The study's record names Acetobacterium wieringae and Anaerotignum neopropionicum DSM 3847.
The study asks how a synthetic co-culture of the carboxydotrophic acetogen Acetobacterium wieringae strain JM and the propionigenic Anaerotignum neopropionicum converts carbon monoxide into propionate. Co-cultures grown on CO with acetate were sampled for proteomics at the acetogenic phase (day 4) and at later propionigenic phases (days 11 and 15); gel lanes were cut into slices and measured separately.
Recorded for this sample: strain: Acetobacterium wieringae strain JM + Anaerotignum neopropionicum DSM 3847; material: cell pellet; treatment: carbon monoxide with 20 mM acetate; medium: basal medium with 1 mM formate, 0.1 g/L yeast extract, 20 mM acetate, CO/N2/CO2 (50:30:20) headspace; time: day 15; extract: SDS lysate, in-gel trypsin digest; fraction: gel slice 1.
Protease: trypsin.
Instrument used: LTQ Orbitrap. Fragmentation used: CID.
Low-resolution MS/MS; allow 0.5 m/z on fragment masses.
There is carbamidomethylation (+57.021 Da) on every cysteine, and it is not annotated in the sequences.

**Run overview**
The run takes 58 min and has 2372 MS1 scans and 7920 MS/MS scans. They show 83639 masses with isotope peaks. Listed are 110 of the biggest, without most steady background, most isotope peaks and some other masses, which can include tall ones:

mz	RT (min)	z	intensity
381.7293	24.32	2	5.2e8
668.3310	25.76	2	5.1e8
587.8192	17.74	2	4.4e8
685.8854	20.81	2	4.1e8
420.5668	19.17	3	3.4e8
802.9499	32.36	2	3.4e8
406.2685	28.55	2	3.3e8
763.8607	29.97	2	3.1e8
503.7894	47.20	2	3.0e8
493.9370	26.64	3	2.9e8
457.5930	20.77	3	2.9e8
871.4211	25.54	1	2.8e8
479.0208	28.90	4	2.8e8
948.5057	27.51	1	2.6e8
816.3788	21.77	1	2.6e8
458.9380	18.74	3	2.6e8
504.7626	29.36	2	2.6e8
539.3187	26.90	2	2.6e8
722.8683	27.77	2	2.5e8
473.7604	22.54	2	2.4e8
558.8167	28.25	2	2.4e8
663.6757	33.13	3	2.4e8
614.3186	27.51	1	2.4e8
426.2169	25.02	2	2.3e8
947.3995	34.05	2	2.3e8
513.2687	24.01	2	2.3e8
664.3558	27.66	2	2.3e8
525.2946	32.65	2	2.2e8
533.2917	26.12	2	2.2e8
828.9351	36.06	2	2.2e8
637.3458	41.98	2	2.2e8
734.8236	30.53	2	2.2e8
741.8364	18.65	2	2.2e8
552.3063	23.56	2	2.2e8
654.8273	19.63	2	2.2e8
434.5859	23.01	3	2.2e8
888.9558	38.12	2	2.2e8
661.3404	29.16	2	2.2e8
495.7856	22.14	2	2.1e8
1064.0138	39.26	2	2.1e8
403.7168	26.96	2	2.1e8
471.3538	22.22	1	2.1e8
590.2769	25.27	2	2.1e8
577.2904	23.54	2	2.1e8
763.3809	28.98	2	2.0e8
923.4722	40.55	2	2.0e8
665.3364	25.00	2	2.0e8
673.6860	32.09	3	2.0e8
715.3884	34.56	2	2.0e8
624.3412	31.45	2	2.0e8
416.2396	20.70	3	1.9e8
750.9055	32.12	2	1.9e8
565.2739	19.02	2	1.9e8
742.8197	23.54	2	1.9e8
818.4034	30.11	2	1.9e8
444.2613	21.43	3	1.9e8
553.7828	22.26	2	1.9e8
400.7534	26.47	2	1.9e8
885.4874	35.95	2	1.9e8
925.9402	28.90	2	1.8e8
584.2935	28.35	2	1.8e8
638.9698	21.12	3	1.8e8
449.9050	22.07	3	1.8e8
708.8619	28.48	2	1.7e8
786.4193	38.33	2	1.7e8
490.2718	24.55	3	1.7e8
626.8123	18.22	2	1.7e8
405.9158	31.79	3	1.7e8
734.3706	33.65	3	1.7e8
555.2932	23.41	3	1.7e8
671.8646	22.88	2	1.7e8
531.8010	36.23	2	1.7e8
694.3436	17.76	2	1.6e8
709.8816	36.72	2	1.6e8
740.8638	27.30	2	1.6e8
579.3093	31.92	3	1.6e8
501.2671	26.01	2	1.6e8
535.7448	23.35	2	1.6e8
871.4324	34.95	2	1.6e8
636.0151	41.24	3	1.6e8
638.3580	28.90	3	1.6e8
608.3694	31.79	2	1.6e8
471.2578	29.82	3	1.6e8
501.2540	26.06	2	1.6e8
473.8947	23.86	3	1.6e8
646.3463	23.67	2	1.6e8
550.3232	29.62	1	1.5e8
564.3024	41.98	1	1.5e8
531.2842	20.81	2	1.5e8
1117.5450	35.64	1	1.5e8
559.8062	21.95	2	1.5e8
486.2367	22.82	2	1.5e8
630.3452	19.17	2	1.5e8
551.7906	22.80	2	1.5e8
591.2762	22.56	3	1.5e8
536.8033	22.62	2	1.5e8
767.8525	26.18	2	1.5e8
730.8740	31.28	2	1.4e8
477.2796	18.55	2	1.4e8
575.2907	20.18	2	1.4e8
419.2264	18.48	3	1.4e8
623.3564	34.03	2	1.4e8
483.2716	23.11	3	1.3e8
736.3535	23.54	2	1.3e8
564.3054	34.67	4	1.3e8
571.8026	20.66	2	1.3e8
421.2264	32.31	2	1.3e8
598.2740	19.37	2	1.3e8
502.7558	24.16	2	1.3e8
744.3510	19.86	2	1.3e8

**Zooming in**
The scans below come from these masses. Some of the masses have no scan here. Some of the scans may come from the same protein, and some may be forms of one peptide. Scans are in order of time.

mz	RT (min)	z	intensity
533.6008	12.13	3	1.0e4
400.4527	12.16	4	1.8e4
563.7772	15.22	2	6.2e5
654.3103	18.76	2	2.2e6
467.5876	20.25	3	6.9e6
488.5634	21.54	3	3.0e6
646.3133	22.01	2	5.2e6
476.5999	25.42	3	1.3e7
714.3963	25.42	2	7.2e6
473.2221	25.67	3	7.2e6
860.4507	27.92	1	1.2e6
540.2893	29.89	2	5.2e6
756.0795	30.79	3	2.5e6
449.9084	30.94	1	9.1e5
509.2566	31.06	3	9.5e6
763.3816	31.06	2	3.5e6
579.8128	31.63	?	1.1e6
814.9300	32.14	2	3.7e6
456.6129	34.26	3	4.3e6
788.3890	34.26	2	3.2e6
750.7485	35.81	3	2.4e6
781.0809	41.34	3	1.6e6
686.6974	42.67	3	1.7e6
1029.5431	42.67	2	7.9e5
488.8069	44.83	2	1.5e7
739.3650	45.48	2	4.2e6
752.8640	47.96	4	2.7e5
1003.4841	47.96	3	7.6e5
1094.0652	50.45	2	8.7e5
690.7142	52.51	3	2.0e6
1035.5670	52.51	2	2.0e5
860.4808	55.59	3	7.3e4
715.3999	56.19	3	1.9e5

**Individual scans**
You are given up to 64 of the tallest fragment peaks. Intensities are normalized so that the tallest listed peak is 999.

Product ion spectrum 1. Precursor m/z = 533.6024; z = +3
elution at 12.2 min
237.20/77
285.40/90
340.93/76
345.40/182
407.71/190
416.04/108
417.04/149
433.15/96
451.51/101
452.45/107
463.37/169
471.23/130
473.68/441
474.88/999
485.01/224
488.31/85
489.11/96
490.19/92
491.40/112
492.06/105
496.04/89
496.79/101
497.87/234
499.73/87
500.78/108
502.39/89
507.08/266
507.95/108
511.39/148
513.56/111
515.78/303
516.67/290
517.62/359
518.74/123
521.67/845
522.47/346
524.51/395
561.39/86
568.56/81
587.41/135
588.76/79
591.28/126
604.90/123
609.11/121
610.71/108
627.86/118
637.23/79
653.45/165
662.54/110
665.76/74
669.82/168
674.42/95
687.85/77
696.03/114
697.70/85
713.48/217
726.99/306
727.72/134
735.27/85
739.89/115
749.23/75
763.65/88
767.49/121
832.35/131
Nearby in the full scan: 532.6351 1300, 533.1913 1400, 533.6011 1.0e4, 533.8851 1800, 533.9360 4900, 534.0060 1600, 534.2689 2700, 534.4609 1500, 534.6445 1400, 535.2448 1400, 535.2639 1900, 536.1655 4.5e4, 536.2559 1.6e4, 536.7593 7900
Peptide call: KHDGEISGTSNQGLR (firm, 99%)
Source protein: CHAP domain-containing protein (FXB42_10125, A0A5D0WKJ6, Acetobacterium wieringae)
Explained peaks: 473.68 y_4 | 507.08 b_10^2 | 345.40 y_3 | 463.37 b_9^2 | 417.04 y_8^2 | 587.41 y_5 | 767.49 b_7 | 627.86 b_12^2 | 674.42 y_6 | 237.20 y_4^2 | 340.93 b_6^2

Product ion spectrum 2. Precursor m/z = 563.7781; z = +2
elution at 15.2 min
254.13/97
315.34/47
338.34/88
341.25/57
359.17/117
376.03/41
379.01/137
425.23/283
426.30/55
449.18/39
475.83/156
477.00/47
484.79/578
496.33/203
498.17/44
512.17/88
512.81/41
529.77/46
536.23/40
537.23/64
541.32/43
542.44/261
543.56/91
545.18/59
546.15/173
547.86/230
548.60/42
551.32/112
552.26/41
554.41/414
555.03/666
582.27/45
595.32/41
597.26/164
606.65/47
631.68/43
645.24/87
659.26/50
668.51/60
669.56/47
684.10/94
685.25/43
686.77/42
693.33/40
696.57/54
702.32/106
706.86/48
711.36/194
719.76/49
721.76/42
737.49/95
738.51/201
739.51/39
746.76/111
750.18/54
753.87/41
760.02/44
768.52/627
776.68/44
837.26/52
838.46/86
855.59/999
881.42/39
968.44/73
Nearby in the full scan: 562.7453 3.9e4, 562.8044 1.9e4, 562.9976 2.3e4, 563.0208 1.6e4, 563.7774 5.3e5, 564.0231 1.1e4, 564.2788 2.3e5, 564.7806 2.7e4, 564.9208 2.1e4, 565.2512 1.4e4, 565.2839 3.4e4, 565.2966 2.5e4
Peptide call: ASISGNTASYR (firm, 99%)
Source protein: CHAP domain-containing protein (FXB42_10125, A0A5D0WKJ6, Acetobacterium wieringae)
Explained peaks: 855.59 y_8 | 555.03 prec-18^2 | 768.52 y_7 | 484.79 y_9^2 | 425.23 y_3 | 496.33 y_4 | 711.36 y_6 | 597.26 y_5 | 359.17 b_4 | 702.32 b_8 | 254.13 b_3-18 | 338.34 y_2 | 512.17 b_6-18 | 838.46 y_8-17 | 968.44 y_9 | 341.25 b_4-18 | 426.30 y_3 iso1 | 693.33 y_6-18

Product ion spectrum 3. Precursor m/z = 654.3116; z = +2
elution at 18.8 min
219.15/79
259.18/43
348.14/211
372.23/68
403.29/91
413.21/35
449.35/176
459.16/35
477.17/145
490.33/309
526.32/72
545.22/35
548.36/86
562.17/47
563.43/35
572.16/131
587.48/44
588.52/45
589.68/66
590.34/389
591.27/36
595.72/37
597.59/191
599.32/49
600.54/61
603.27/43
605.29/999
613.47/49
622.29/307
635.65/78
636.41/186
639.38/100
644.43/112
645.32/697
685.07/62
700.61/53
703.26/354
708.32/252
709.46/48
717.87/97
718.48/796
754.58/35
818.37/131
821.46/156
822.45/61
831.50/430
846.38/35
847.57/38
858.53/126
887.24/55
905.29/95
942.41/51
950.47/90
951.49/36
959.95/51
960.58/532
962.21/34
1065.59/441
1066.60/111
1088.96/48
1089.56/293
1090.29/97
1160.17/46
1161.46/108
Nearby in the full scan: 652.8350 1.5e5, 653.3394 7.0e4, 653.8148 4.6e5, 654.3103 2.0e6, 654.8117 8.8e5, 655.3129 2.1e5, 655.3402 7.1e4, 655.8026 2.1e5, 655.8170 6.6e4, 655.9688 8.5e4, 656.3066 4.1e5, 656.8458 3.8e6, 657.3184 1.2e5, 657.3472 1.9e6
Peptide call: M[Oxidation]AEELIDSGQAK (firm, 99%)
Source protein: Anthranilate phosphoribosyltransferase (trpD, A0A5D0WWH6, Acetobacterium wieringae)
Explained peaks: 605.29 y_6 | 718.48 y_7 | 645.32 prec-18^2 | 960.58 y_9 | 831.50 y_8 | 590.34 b_5 | 703.26 b_6 | 490.33 y_5 | 1089.56 y_10 | 348.14 b_3 | 477.17 b_4 | 572.16 b_5-18 | 818.37 b_7 | 1161.46 b_11 | 905.29 b_8 | 403.29 y_4 | 219.15 b_2 | 942.41 y_9-18 | 591.27 b_5 iso1 | 459.16 b_4-18

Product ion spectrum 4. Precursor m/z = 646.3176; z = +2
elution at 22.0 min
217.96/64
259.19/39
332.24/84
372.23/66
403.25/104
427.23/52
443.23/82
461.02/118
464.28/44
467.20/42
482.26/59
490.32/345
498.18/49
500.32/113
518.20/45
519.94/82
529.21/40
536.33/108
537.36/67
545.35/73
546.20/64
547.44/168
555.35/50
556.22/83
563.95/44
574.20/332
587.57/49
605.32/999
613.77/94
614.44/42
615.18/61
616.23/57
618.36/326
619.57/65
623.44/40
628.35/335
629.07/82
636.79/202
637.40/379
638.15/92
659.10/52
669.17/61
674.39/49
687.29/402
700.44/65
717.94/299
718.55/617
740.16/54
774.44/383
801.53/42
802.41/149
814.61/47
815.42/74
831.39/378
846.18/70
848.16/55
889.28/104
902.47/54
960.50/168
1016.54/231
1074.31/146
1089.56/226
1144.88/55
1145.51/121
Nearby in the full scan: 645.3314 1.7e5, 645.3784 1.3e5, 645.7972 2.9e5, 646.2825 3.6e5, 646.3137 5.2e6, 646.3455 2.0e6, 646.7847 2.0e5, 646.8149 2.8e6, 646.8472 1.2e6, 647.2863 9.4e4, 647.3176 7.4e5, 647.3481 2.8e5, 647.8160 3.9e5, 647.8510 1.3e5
Relative to scan 3, this peptide measures about 15.99 Da lighter. The peaks in common include that scan's y_4, y_5, y_6, y_7, y_8, y_9 and y_10. Moved by the same mass: that scan's b_3 to 332.24, b_4 to 461.02, b_5 to 574.20, b_6 to 687.29, b_7 to 802.41.
Peptide call: MAEELIDSGQAK (firm, 99%)
Source protein: Anthranilate phosphoribosyltransferase (trpD, A0A5D0WWH6, Acetobacterium wieringae)
Explained peaks: 605.32 y_6 | 718.55 y_7 | 687.29 b_6 | 637.40 prec-18^2 | 831.39 y_8 | 490.32 y_5 | 574.20 b_5 | 1089.56 y_10 | 960.50 y_9 | 802.41 b_7 | 1145.51 b_11 | 461.02 b_4 | 536.33 y_10-18^2 | 889.28 b_8 | 403.25 y_4 | 332.24 b_3 | 556.22 b_5-18 | 443.23 b_4-18 | 545.35 y_10^2 | 700.44 y_7-18

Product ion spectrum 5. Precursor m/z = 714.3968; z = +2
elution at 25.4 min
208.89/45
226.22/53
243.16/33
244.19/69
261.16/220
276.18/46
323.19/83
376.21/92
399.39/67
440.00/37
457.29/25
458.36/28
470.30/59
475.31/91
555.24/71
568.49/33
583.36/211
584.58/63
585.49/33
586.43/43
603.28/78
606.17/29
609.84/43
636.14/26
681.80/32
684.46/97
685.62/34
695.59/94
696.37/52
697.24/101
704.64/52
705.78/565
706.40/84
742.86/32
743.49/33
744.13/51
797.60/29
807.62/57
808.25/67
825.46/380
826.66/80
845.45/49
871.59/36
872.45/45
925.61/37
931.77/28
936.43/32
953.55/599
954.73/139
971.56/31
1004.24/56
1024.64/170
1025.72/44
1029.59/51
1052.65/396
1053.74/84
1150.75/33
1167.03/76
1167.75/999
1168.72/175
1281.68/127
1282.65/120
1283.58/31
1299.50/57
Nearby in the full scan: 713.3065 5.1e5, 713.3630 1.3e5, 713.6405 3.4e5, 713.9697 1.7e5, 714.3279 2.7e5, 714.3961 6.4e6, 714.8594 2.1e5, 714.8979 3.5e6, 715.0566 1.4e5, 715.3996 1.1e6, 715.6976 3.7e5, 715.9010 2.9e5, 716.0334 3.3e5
Peptide call: RLEAIEIQVDNK (firm, 99%)
Source protein: CHAP domain-containing protein (FXB42_10125, A0A5D0WKJ6, Acetobacterium wieringae)
Explained peaks: 1167.75 b_10 | 953.55 b_8 | 705.78 prec-18^2 | 1052.65 b_9 | 825.46 b_7 | 261.16 y_2 | 583.36 b_5 | 1168.72 b_10 iso1 | 1024.64 a_9 | 954.73 b_8 iso1 | 1281.68 b_11 | 1282.65 b_11 iso1 | 684.46 a_6 | 376.21 y_3 | 475.31 y_4 | 1053.74 b_9 iso1 | 603.28 y_5 | 244.19 y_2-17 | 399.39 b_3 | 470.30 b_4 | 807.62 b_7-18 | 1029.59 y_9 | 845.45 y_7 | 925.61 a_8 | 1150.75 b_10-17 | 243.16 y_2-18 | 936.43 b_8-17 | 457.29 y_4-18

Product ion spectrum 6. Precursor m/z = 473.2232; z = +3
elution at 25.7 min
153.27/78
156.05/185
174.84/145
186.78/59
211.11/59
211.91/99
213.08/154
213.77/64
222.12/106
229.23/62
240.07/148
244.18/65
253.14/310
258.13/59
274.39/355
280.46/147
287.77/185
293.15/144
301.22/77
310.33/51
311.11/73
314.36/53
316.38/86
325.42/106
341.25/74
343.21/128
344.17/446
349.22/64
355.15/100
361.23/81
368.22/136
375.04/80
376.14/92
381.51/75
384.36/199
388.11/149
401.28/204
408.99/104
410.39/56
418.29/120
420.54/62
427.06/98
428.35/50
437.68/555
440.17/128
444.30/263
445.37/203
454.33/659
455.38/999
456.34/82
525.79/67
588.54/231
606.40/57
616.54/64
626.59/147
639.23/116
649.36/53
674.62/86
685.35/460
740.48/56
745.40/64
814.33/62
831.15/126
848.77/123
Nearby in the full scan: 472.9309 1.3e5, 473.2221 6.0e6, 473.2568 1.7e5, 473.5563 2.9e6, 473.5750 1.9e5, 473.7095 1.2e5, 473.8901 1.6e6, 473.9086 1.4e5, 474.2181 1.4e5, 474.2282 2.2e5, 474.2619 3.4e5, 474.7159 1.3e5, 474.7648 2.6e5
Peptide call: no confident match

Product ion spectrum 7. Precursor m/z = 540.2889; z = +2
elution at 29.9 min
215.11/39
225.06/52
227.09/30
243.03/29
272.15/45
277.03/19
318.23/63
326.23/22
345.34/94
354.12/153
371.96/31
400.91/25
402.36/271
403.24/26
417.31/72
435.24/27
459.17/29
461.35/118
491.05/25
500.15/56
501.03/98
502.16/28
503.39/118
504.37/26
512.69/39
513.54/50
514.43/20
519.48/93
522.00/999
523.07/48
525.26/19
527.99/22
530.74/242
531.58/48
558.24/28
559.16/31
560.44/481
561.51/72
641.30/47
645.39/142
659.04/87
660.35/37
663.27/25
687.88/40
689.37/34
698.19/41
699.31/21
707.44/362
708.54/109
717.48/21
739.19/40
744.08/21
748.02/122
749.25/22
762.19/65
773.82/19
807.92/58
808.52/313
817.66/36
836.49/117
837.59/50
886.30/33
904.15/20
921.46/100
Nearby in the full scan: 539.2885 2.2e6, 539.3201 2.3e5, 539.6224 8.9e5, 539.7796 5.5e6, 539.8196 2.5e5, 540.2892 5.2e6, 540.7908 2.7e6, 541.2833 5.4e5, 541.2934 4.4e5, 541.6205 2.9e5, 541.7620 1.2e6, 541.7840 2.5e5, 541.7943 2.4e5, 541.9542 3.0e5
Peptide call: SAIYDIVNGK (firm, 99%)
Source protein: Anthranilate phosphoribosyltransferase (trpD, A0A5D0WWH6, Acetobacterium wieringae)
Explained peaks: 808.52 y_7 | 645.39 y_6 | 461.35 y_8^2 | 921.46 y_8 | 318.23 y_3 | 272.15 b_3 | 435.24 b_4 | 663.27 b_6

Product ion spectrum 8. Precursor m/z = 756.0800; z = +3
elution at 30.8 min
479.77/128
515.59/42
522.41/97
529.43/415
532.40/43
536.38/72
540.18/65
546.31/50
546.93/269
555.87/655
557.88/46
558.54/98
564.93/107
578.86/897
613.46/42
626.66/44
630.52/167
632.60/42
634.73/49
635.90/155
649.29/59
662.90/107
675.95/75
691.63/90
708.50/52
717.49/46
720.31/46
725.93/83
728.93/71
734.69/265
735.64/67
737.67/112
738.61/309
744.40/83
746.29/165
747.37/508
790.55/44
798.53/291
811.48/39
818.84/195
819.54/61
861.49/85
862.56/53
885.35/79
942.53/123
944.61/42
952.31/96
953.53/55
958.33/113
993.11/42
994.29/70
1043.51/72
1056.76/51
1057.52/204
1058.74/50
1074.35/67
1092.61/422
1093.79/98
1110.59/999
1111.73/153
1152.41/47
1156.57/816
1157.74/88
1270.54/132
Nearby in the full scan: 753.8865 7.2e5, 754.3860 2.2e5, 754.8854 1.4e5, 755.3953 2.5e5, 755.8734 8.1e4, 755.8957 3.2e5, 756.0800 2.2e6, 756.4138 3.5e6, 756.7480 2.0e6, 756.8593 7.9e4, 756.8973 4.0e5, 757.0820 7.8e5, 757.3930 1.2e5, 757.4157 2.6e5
Peptide call: RLEAIEVM[Oxidation]VVPAGSPAPGSTIR (good, 90%)
Source protein: CHAP domain-containing protein (FXB42_10125, A0A5D0WKJ6, Acetobacterium wieringae)
Explained peaks: 1110.59 y_12 | 578.86 b_10^2 | 1156.57 b_10 | 555.87 y_12^2 | 529.43 b_9^2 | 798.53 y_8 | 546.93 y_12-18^2 | 1057.52 b_9 | 818.84 b_16^2 | 630.52 y_6 | 1111.73 y_12 iso1 | 479.77 b_8^2 | 942.53 y_10 | 958.33 b_8 | 662.90 b_12^2 | 691.63 b_13^2 | 1157.74 b_10 iso1 | 725.93 b_14-18^2 | 885.35 y_9 | 811.48 b_7

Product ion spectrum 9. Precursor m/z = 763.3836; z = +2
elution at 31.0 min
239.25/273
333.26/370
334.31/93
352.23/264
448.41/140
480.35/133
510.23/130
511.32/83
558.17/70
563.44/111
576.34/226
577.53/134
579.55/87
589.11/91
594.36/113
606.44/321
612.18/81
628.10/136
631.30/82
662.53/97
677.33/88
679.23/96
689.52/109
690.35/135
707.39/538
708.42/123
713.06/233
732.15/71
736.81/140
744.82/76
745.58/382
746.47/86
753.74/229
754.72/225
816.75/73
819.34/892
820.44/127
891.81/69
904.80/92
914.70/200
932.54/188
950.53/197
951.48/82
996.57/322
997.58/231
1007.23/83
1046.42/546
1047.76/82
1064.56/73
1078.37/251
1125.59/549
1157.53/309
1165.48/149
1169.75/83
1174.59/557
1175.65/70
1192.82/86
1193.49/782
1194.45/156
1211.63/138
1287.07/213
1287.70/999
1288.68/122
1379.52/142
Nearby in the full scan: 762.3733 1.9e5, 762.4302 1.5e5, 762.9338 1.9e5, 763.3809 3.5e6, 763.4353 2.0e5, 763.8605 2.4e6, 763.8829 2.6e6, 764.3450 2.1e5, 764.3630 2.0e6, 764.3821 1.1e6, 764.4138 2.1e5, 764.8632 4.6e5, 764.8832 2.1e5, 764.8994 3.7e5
Peptide call: THIQNIGWQDWK (firm, 99%)
Source protein: CHAP domain-containing protein (FXB42_10125, A0A5D0WKJ6, Acetobacterium wieringae)
Explained peaks: 1287.70 y_10 | 819.34 y_6 | 1193.49 b_10 | 1174.59 y_9 | 1046.42 y_8 | 707.39 b_6 | 333.26 y_2 | 1157.53 y_9-17 | 239.25 b_2 | 352.23 b_3 | 713.06 y_11^2 | 576.34 y_4 or b_5-18 | 950.53 b_8 | 932.54 y_7 | 1194.45 b_10 iso1 | 690.35 b_6-17 or b_11^2 | 480.35 b_4 | 820.44 y_6 iso1 | 708.42 b_6 iso1 | 1288.68 y_10 iso1 | 594.36 b_5 | 951.48 b_8 iso1 | 558.17 y_4-18

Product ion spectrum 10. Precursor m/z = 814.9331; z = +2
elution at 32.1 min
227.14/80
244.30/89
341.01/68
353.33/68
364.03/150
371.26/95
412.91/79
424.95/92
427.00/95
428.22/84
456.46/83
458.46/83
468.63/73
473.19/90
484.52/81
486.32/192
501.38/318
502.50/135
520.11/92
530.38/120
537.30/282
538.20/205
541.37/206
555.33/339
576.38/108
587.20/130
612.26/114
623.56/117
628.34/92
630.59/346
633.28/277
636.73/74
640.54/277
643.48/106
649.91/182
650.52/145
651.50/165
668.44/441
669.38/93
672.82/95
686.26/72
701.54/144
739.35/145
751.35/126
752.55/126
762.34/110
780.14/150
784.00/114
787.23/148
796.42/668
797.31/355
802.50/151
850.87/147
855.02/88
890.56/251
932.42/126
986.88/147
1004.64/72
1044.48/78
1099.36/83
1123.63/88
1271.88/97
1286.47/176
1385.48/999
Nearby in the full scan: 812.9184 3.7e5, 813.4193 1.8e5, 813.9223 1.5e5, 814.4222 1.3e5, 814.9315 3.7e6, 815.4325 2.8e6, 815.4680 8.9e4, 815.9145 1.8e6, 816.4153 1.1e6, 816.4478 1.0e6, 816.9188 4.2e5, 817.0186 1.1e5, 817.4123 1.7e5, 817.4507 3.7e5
Peptide call: LGGYELEQPGEIVKP (firm, 99%)
Source protein: Molybdopterin molybdenumtransferase (FXB42_00240, A0A5D0WV39, Acetobacterium wieringae)
Explained peaks: 1385.48 b_13 | 555.33 y_10^2 | 633.28 b_6 | 1286.47 b_12 | 739.35 y_7 | 701.54 y_12^2 | 762.34 b_7 | 520.11 b_5 | 244.30 y_2 | 456.46 y_4 | 227.14 y_2-17 | 1044.48 b_10

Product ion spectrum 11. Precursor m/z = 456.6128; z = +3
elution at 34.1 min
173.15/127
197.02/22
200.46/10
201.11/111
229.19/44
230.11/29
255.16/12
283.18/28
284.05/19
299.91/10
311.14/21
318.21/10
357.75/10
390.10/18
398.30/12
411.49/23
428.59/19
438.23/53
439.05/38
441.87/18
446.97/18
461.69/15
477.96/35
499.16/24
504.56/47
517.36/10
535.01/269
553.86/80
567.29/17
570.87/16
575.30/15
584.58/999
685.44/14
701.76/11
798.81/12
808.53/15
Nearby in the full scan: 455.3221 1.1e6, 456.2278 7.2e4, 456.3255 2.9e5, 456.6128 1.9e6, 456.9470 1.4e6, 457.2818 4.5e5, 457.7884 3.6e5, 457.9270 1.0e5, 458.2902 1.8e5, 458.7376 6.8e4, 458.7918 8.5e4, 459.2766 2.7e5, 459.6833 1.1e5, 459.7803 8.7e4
Peptide call: SLVNADGILKIPK (tentative, 60%)
Source protein: Molybdopterin molybdenumtransferase (FXB42_00240, A0A5D0WV39, Acetobacterium wieringae), if the peptide is right
Explained peaks: 584.58 y_11^2 | 535.01 y_10^2 | 173.15 a_2 | 201.11 b_2 | 553.86 b_11-18^2 | 477.96 y_9^2

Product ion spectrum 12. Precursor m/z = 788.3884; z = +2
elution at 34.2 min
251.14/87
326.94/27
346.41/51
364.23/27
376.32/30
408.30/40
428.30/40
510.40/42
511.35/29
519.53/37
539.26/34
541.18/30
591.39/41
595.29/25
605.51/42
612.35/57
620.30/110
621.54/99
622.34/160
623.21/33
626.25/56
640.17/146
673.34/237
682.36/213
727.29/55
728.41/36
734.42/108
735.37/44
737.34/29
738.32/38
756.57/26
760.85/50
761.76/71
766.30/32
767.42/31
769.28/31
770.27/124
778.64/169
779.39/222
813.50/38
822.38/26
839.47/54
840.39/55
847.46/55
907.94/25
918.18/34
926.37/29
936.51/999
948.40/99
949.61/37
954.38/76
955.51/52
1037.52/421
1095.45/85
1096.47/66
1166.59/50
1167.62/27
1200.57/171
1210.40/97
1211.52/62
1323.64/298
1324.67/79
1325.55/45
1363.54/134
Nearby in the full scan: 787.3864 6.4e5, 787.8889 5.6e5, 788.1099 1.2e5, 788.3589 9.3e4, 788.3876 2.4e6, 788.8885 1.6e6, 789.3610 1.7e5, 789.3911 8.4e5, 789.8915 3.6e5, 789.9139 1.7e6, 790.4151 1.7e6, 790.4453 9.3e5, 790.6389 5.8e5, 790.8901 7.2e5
Peptide call: LVYYTPTFDDSVR (firm, 99%)
Source protein: FAD-binding protein (ACWI_13420, A0A1F2PJL2, Acetobacterium wieringae)
Explained peaks: 936.51 y_8 | 1037.52 y_9 | 673.34 y_11-18^2 | 779.39 prec-18^2 | 682.36 y_11^2 | 1200.57 y_10 | 622.34 b_5-18 | 640.17 b_5 | 1363.54 y_11 | 612.35 a_5 | 839.47 y_7 | 591.39 y_5 | 738.32 y_6 | 539.26 b_4 | 623.21 b_5-18 iso1 | 376.32 b_3 | 737.34 b_6 | 822.38 y_7-17

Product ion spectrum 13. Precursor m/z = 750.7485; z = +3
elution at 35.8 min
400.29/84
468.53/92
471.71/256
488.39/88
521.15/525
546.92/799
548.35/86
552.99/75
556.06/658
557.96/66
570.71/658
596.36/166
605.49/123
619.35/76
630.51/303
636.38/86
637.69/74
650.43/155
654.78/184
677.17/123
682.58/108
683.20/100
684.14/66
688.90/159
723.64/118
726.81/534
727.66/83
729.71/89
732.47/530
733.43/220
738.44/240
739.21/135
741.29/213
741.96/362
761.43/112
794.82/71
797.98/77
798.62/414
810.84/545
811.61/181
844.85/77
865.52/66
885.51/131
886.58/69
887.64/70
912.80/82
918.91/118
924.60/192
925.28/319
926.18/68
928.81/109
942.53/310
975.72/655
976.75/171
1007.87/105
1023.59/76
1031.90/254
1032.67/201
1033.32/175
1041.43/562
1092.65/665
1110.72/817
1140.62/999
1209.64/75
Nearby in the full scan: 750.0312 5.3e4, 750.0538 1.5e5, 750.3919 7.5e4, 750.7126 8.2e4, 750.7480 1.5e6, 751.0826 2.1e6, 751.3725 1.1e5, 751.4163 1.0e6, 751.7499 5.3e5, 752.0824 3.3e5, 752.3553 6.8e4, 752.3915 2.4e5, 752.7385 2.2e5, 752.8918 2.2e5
Compared with scan 8, this peptide measures about 15.99 Da lighter. Shared peaks include that scan's y_6, y_8, y_9, y_12 and y_12^2. Moved by the same mass, divided by the ion's charge: scan 8's b_9 to 1041.43, b_10 to 1140.62, b_10^2 to 570.71, b_16^2 to 810.84.
Peptide call: RLEAIEVMVVPAGSPAPGSTIR (firm, 99%)
Source protein: CHAP domain-containing protein (FXB42_10125, A0A5D0WKJ6, Acetobacterium wieringae)
Explained peaks: 1140.62 b_10 | 1110.72 y_12 | 556.06 y_12^2 | 570.71 b_10^2 | 1041.43 b_9 | 810.84 b_16^2 | 726.81 b_14^2 | 798.62 y_8 | 942.53 y_10 or b_8 | 630.51 y_6 | 471.71 b_8^2 or y_10^2 | 924.60 b_8-18 or y_10-18 | 654.78 y_14^2 or b_12^2 | 885.51 y_9 | 605.49 y_13^2 | 1023.59 b_9-18 | 619.35 b_11^2 | 1209.64 y_13 | 886.58 y_9 iso1

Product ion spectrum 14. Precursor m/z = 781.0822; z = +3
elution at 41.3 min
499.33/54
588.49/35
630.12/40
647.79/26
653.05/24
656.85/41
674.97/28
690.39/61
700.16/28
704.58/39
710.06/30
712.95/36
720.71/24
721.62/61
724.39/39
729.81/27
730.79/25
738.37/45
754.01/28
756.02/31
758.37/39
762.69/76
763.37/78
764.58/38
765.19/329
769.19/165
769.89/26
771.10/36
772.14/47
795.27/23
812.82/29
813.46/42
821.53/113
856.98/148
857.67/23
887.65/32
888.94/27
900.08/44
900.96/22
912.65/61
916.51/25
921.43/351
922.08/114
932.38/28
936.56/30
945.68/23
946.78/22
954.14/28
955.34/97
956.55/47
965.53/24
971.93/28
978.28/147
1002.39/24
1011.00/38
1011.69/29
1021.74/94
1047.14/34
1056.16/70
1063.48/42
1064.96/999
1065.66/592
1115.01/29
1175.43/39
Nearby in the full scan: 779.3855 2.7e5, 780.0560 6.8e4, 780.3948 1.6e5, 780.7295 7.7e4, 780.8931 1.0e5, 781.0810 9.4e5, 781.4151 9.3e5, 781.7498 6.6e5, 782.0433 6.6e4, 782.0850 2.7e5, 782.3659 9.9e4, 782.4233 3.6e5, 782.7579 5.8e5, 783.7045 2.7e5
Peptide call: LVSSLEALSEHPLGEAVVEYAK (firm, 99%)
Source protein: Copper-exporting P-type ATPase (copA, A0A136WC60, Anaerotignum neopropionicum)
Explained peaks: 1064.96 y_20^2 | 921.43 y_17^2 | 765.19 y_14^2 | 856.98 y_16^2 | 978.28 y_18^2 | 821.53 y_15^2 | 1021.74 y_19^2 | 813.46 b_8 | 965.53 y_9

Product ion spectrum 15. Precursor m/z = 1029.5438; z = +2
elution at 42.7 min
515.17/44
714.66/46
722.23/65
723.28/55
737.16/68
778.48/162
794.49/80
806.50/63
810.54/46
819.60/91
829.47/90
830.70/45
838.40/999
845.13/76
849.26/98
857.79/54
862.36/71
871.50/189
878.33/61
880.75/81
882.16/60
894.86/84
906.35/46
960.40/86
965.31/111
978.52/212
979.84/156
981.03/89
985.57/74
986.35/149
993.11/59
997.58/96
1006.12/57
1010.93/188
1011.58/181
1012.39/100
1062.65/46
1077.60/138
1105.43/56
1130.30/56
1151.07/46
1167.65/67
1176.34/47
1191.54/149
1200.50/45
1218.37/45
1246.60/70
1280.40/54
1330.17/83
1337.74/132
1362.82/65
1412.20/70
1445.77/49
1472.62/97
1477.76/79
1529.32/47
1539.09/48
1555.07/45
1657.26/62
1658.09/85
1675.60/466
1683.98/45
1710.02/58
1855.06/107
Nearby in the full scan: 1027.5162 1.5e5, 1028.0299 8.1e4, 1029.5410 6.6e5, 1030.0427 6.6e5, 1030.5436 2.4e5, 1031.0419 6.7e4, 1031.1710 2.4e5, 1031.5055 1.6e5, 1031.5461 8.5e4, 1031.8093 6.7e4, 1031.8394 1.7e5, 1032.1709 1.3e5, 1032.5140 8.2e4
Peptide call: VGIIPTGTELVEAGEAM[Oxidation]AVGK (firm, 99%)
Source protein: Molybdopterin molybdenumtransferase (FXB42_00240, A0A5D0WV39, Acetobacterium wieringae)
Explained peaks: 838.40 y_17^2 | 978.52 y_10 | 778.48 y_8 | 1077.60 y_11 | 1337.74 b_14 | 1855.06 b_19 | 829.47 y_17-18^2 | 1477.76 y_15 | 1062.65 b_11-18

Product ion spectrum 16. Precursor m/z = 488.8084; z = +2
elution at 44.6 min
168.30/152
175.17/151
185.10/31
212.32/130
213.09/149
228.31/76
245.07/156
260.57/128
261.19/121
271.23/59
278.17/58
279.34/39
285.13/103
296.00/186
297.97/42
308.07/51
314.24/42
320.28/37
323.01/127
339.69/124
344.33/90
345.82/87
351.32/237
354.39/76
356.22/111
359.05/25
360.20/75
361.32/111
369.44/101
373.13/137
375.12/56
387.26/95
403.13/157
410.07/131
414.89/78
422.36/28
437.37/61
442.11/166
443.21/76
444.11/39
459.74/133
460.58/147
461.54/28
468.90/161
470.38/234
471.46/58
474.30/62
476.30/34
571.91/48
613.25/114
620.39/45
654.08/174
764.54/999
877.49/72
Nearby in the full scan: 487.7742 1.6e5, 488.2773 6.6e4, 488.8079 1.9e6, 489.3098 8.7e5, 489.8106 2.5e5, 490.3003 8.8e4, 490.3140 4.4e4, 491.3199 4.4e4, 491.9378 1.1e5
Peptide call: VLLDYLLK (speculative, 30%)
Source protein: Molybdopterin molybdenumtransferase (FXB42_00240, A0A5D0WV39, Acetobacterium wieringae), if the peptide is right
Explained peaks: 764.54 y_6 | 213.09 b_2 | 373.13 y_3 | 356.22 y_3-17 | 877.49 y_7 | 185.10 a_2

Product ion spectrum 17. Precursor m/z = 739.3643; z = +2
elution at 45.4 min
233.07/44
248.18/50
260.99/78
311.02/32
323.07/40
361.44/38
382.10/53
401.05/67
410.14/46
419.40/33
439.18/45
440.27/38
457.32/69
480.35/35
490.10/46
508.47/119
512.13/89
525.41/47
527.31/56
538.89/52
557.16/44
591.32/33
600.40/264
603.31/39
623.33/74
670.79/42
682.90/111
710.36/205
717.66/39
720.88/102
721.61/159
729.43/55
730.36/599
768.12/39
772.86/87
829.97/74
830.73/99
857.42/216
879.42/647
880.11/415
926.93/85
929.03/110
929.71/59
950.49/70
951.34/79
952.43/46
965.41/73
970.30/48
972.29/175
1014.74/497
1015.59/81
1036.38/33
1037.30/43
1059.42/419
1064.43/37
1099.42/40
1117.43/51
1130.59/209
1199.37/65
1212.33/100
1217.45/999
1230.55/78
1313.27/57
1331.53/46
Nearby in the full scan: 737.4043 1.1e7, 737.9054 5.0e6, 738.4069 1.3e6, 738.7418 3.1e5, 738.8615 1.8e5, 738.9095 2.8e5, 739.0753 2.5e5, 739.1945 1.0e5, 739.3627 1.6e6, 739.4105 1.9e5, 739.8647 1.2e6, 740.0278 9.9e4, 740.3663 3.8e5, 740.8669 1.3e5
Peptide call: IFSASDFSDFITK (firm, 99%)
Source protein: Peptidoglycan DD-metalloendopeptidase family protein (FXB42_08485, A0A5D0WNI5, Acetobacterium wieringae)
Explained peaks: 1217.45 y_11 | 730.36 prec-18^2 | 1059.42 y_9 | 600.40 y_11-18^2 | 857.42 y_7 | 1130.59 y_10 | 710.36 y_6 | 972.29 y_8 | 508.47 y_4 | 682.90 y_12^2 | 260.99 b_2 | 1230.55 b_11 | 623.33 y_5 | 401.05 b_4-18 | 1117.43 b_10 | 248.18 y_2 | 970.30 b_9 | 1331.53 b_12 | 233.07 a_2 | 1099.42 b_10-18 | 603.31 b_6-18 | 419.40 b_4

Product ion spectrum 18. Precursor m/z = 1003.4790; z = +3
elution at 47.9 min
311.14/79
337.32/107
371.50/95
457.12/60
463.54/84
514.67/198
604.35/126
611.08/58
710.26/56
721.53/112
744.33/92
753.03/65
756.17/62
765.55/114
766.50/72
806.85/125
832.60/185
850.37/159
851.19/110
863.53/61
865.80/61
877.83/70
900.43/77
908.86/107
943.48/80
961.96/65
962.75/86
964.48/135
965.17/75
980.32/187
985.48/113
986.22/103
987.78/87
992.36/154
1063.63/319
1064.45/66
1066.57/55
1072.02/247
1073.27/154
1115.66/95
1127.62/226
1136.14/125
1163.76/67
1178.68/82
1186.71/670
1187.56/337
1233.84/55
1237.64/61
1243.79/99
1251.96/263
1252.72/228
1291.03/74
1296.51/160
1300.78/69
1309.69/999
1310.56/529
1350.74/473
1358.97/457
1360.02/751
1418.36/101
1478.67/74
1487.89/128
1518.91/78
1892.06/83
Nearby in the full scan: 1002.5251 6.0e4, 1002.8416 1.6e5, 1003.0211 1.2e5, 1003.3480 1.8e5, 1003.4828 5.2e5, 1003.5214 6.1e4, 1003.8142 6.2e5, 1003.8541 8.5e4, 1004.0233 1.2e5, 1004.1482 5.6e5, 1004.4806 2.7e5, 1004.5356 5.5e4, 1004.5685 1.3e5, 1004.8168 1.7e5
Peptide call: YQVDMTQNTINGIEDEIGKVNEEVNR (good, 90%)
Source protein: Peptidoglycan DD-metalloendopeptidase family protein (FXB42_08485, A0A5D0WNI5, Acetobacterium wieringae)
Explained peaks: 1309.69 y_23^2 | 1186.71 y_21^2 | 1358.97 y_24^2 | 1251.96 y_22^2 | 1072.02 y_19^2 | 980.32 b_8 | 964.48 y_17^2 | 1136.14 y_20^2 | 987.78 y_8 | 1478.67 b_13 | 1300.78 y_23-18^2 | 1237.64 b_22-18^2 | 710.26 a_6 | 1066.57 b_19-18^2

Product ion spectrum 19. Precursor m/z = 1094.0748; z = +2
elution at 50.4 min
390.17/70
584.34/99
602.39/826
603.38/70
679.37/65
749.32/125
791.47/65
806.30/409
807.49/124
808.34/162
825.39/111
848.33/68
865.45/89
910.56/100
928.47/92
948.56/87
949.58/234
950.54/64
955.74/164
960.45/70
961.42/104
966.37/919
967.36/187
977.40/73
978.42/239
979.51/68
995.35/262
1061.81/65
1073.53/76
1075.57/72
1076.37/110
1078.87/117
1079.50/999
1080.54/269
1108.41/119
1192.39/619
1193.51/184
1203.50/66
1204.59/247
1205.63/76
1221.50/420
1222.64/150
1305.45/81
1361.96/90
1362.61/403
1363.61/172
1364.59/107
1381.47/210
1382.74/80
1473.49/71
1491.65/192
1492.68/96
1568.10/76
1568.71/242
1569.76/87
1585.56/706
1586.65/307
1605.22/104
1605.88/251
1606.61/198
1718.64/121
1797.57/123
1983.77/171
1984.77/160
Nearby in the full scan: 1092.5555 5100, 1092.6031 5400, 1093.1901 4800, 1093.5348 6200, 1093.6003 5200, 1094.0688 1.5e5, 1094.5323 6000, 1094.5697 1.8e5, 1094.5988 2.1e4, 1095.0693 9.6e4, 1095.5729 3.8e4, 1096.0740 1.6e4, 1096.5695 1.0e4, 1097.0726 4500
Peptide call: AGINLLNEGLIICGFPDADGK (good, 90%)
Source protein: Flavodoxin (CLNEO_22200, A0A136WCU3, Anaerotignum neopropionicum)
Explained peaks: 1079.50 y_10 | 966.37 y_9 | 602.39 y_6 | 1585.56 b_15 | 1192.39 y_11 | 1221.50 b_12 | 806.30 y_8 | 1362.61 y_13 | 1586.65 b_15 iso1 | 1080.54 y_10 iso1 | 995.35 b_10 | 1605.88 y_15 | 1204.59 b_12-17 | 1568.71 b_15-17 | 978.42 b_10-17 | 1381.47 b_13 | 1491.65 y_14 | 967.36 y_9 iso1 | 1193.51 y_11 iso1 | 1983.77 b_19 | 808.34 b_8-17 | 1984.77 b_19 iso1 | 1222.64 b_12 iso1 | 749.32 y_7 | 1718.64 y_16 | 1108.41 b_11 | 825.39 b_8 | 584.34 y_6-18 | 1492.68 y_14 iso1 | 865.45 b_9-17 | 1569.76 b_15-17 iso1 | 1305.45 y_12 | 1205.63 b_12-17 iso1 | 977.40 b_10-18 | 1473.49 y_14-18 | 390.17 y_4 | 603.38 y_6 iso1 | 979.51 b_10-17 iso1 | 1203.50 b_12-18 | 679.37 b_7-17

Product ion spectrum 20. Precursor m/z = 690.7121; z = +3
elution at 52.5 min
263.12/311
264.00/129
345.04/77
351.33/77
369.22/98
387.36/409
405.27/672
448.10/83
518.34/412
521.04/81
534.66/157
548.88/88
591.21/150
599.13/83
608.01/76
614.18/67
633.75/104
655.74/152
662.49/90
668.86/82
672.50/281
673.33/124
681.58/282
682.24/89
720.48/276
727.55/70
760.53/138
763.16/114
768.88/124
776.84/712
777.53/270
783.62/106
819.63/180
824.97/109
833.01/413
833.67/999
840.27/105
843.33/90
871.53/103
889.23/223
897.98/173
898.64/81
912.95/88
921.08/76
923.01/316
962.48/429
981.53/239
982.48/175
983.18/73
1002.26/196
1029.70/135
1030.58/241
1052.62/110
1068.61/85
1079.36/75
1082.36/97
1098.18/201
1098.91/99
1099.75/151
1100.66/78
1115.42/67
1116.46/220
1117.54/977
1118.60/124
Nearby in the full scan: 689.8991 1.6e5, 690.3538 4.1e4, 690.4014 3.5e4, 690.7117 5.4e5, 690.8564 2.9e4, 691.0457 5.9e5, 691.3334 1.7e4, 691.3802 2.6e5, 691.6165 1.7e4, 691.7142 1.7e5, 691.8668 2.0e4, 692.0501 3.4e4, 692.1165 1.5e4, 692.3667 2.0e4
Peptide call: LLKNEEIEVIEELLEEK (firm, 99%)
Source protein: Chemotaxis protein CheW (cheW_2, A0A1F2PGC1, Acetobacterium wieringae)
Explained peaks: 833.67 b_14^2 | 776.84 b_13^2 | 405.27 y_3 | 962.48 b_16^2 | 518.34 y_4 | 672.50 y_11^2 | 720.48 b_12^2 | 889.23 y_7 or b_15-18^2 | 897.98 b_15^2 | 534.66 b_9^2 | 655.74 b_11^2 | 591.21 b_10^2 | 760.53 y_6 | 840.27 b_7 | 1068.61 b_9 | 727.55 b_6 | 614.18 y_5-17

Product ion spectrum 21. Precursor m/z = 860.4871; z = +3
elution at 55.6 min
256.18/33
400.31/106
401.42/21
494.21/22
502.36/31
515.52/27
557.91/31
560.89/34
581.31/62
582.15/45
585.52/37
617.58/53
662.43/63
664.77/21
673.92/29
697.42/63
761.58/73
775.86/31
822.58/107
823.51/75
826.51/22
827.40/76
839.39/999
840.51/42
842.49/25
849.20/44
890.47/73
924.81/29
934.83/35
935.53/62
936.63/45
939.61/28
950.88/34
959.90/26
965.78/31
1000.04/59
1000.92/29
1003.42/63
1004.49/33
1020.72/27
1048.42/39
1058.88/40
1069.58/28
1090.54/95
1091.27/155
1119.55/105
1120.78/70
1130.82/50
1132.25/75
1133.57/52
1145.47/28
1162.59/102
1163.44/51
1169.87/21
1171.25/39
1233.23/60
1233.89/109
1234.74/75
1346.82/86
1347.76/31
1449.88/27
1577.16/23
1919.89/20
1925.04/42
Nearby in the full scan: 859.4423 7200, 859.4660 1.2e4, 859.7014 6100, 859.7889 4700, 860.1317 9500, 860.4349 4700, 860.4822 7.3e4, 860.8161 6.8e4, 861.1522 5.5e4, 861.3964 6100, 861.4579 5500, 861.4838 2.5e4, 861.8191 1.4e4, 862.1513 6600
Peptide call: VRPIDLGALLAGGITEIEVM[Oxidation]DKPR (good, 90%)
Source protein: Molybdopterin molybdenumtransferase (FXB42_00240, A0A5D0WV39, Acetobacterium wieringae)
Explained peaks: 1233.89 b_13 | 822.58 b_8 | 400.31 y_3 | 1119.55 b_11 | 1162.59 y_22^2 | 1090.54 b_21^2 | 1346.82 b_14 or y_11 | 1234.74 b_13 iso1 | 890.47 y_7 | 761.58 y_6 | 662.43 y_5 | 1003.42 y_8 | 581.31 b_5 | 935.53 b_9 | 1000.04 y_19^2 | 936.63 b_9 iso1 | 256.18 b_2 | 1004.49 y_8 iso1 | 502.36 y_8^2 | 1020.72 a_10 | 959.90 b_19^2 | 401.42 y_3 iso1

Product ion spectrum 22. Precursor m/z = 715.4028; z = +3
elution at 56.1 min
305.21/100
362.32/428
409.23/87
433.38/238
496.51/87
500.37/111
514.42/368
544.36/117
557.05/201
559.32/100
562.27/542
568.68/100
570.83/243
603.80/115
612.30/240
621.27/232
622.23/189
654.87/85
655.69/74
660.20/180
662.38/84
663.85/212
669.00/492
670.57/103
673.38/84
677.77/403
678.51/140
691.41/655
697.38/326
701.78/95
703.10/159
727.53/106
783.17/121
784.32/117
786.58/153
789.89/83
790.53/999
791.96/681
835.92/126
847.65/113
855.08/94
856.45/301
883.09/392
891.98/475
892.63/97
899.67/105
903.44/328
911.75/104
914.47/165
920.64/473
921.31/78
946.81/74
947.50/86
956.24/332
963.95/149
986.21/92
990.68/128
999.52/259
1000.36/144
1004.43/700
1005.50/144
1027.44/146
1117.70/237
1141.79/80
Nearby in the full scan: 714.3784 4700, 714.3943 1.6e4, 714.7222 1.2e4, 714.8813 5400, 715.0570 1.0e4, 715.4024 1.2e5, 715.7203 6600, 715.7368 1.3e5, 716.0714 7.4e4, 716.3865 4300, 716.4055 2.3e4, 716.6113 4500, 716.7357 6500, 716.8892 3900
Peptide call: VGKDTTLAQIITLVEEAGASK (firm, 99%)
Source protein: Copper-exporting P-type ATPase (copA, A0A136WC60, Anaerotignum neopropionicum)
Explained peaks: 790.53 y_8 | 1004.43 y_10 | 791.96 b_15^2 | 691.41 y_7 | 562.27 y_6 | 669.00 b_13-18^2 | 891.98 b_17^2 | 920.64 b_18^2 | 362.32 y_4 | 677.77 b_13^2 | 883.09 b_17-18^2 | 514.42 b_10^2 | 956.24 b_19^2 | 903.44 y_9 | 697.38 b_7-18 | 856.45 b_16^2 | 570.83 b_11^2 | 433.38 y_5 | 1117.70 y_11 | 914.47 b_9 | 786.58 b_8 | 1005.50 y_10 iso1 | 990.68 b_20-18^2 | 783.17 b_15-18^2 | 544.36 y_6-18 | 847.65 b_16-18^2 | 727.53 b_14^2 | 911.75 b_18-18^2 | 559.32 y_11^2 | 305.21 y_3 | 673.38 y_7-18

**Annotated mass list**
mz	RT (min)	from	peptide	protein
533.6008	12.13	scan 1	KHDGEISGTSNQGLR	CHAP domain-containing protein (A0A5D0WKJ6)
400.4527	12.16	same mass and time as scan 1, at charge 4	KHDGEISGTSNQGLR	CHAP domain-containing protein (A0A5D0WKJ6)
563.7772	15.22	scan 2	ASISGNTASYR	CHAP domain-containing protein (A0A5D0WKJ6)
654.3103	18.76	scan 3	M[Oxidation]AEELIDSGQAK	trpD
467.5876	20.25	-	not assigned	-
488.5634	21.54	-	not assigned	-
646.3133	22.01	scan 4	MAEELIDSGQAK	trpD
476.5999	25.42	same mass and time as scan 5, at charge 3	RLEAIEIQVDNK	CHAP domain-containing protein (A0A5D0WKJ6)
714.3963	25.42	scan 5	RLEAIEIQVDNK	CHAP domain-containing protein (A0A5D0WKJ6)
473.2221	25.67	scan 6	not assigned	-
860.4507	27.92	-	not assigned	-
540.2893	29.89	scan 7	SAIYDIVNGK	trpD
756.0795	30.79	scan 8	RLEAIEVM[Oxidation]VVPAGSPAPGSTIR	CHAP domain-containing protein (A0A5D0WKJ6)
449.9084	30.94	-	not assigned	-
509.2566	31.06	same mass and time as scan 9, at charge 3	THIQNIGWQDWK	CHAP domain-containing protein (A0A5D0WKJ6)
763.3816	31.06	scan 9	THIQNIGWQDWK	CHAP domain-containing protein (A0A5D0WKJ6)
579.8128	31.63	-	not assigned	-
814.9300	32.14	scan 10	LGGYELEQPGEIVKP	Molybdopterin molybdenumtransferase (A0A5D0WV39)
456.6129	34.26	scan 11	SLVNADGILKIPK (uncertain)	Molybdopterin molybdenumtransferase (A0A5D0WV39), if the peptide is right
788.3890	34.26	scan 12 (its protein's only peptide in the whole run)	LVYYTPTFDDSVR	FAD-binding protein (A0A1F2PJL2) (rests on one peptide)
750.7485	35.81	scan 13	RLEAIEVMVVPAGSPAPGSTIR	CHAP domain-containing protein (A0A5D0WKJ6)
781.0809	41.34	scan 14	LVSSLEALSEHPLGEAVVEYAK	copA
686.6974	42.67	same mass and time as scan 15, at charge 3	VGIIPTGTELVEAGEAM[Oxidation]AVGK	Molybdopterin molybdenumtransferase (A0A5D0WV39)
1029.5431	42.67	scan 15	VGIIPTGTELVEAGEAM[Oxidation]AVGK	Molybdopterin molybdenumtransferase (A0A5D0WV39)
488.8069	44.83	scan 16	VLLDYLLK (only a guess)	Molybdopterin molybdenumtransferase (A0A5D0WV39), if the peptide is right
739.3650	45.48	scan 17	IFSASDFSDFITK	Peptidoglycan DD-metalloendopeptidase family protein (A0A5D0WNI5)
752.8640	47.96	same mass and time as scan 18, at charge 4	YQVDMTQNTINGIEDEIGKVNEEVNR	Peptidoglycan DD-metalloendopeptidase family protein (A0A5D0WNI5)
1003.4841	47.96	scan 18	YQVDMTQNTINGIEDEIGKVNEEVNR	Peptidoglycan DD-metalloendopeptidase family protein (A0A5D0WNI5)
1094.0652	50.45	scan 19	AGINLLNEGLIICGFPDADGK	Flavodoxin (A0A136WCU3)
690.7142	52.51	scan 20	LLKNEEIEVIEELLEEK	Chemotaxis protein CheW (A0A1F2PGC1)
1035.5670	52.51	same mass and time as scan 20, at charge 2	LLKNEEIEVIEELLEEK	Chemotaxis protein CheW (A0A1F2PGC1)
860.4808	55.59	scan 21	VRPIDLGALLAGGITEIEVM[Oxidation]DKPR	Molybdopterin molybdenumtransferase (A0A5D0WV39)
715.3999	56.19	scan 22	VGKDTTLAQIITLVEEAGASK	copA

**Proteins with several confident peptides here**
- Scans 1, 2, 5, 8, 9 and 13: 5 peptides of CHAP domain-containing protein (FXB42_10125, A0A5D0WKJ6, Acetobacterium wieringae). These scans cover residues 276-286, 356-367, 377-402 and 449-470 of its 476 residues.
- Scans 3, 4 and 7: 2 peptides of Anthranilate phosphoribosyltransferase (trpD, A0A5D0WWH6, Acetobacterium wieringae). These scans cover residues 4-13 and 312-323 of its 342 residues.
- Scans 10, 15 and 21: 3 peptides of Molybdopterin molybdenumtransferase (FXB42_00240, A0A5D0WV39, Acetobacterium wieringae). These scans cover residues 161-205 and 632-646 of its 646 residues. Scans 11 and 16 may belong here too.
- Scans 14 and 22: 2 peptides of Copper-exporting P-type ATPase (copA, A0A136WC60, Anaerotignum neopropionicum). These scans cover residues 325-345 and 469-490 of its 839 residues.
- Scans 17 and 18: 2 peptides of Peptidoglycan DD-metalloendopeptidase family protein (FXB42_08485, A0A5D0WNI5, Acetobacterium wieringae). These scans cover residues 45-70 and 129-141 of its 409 residues.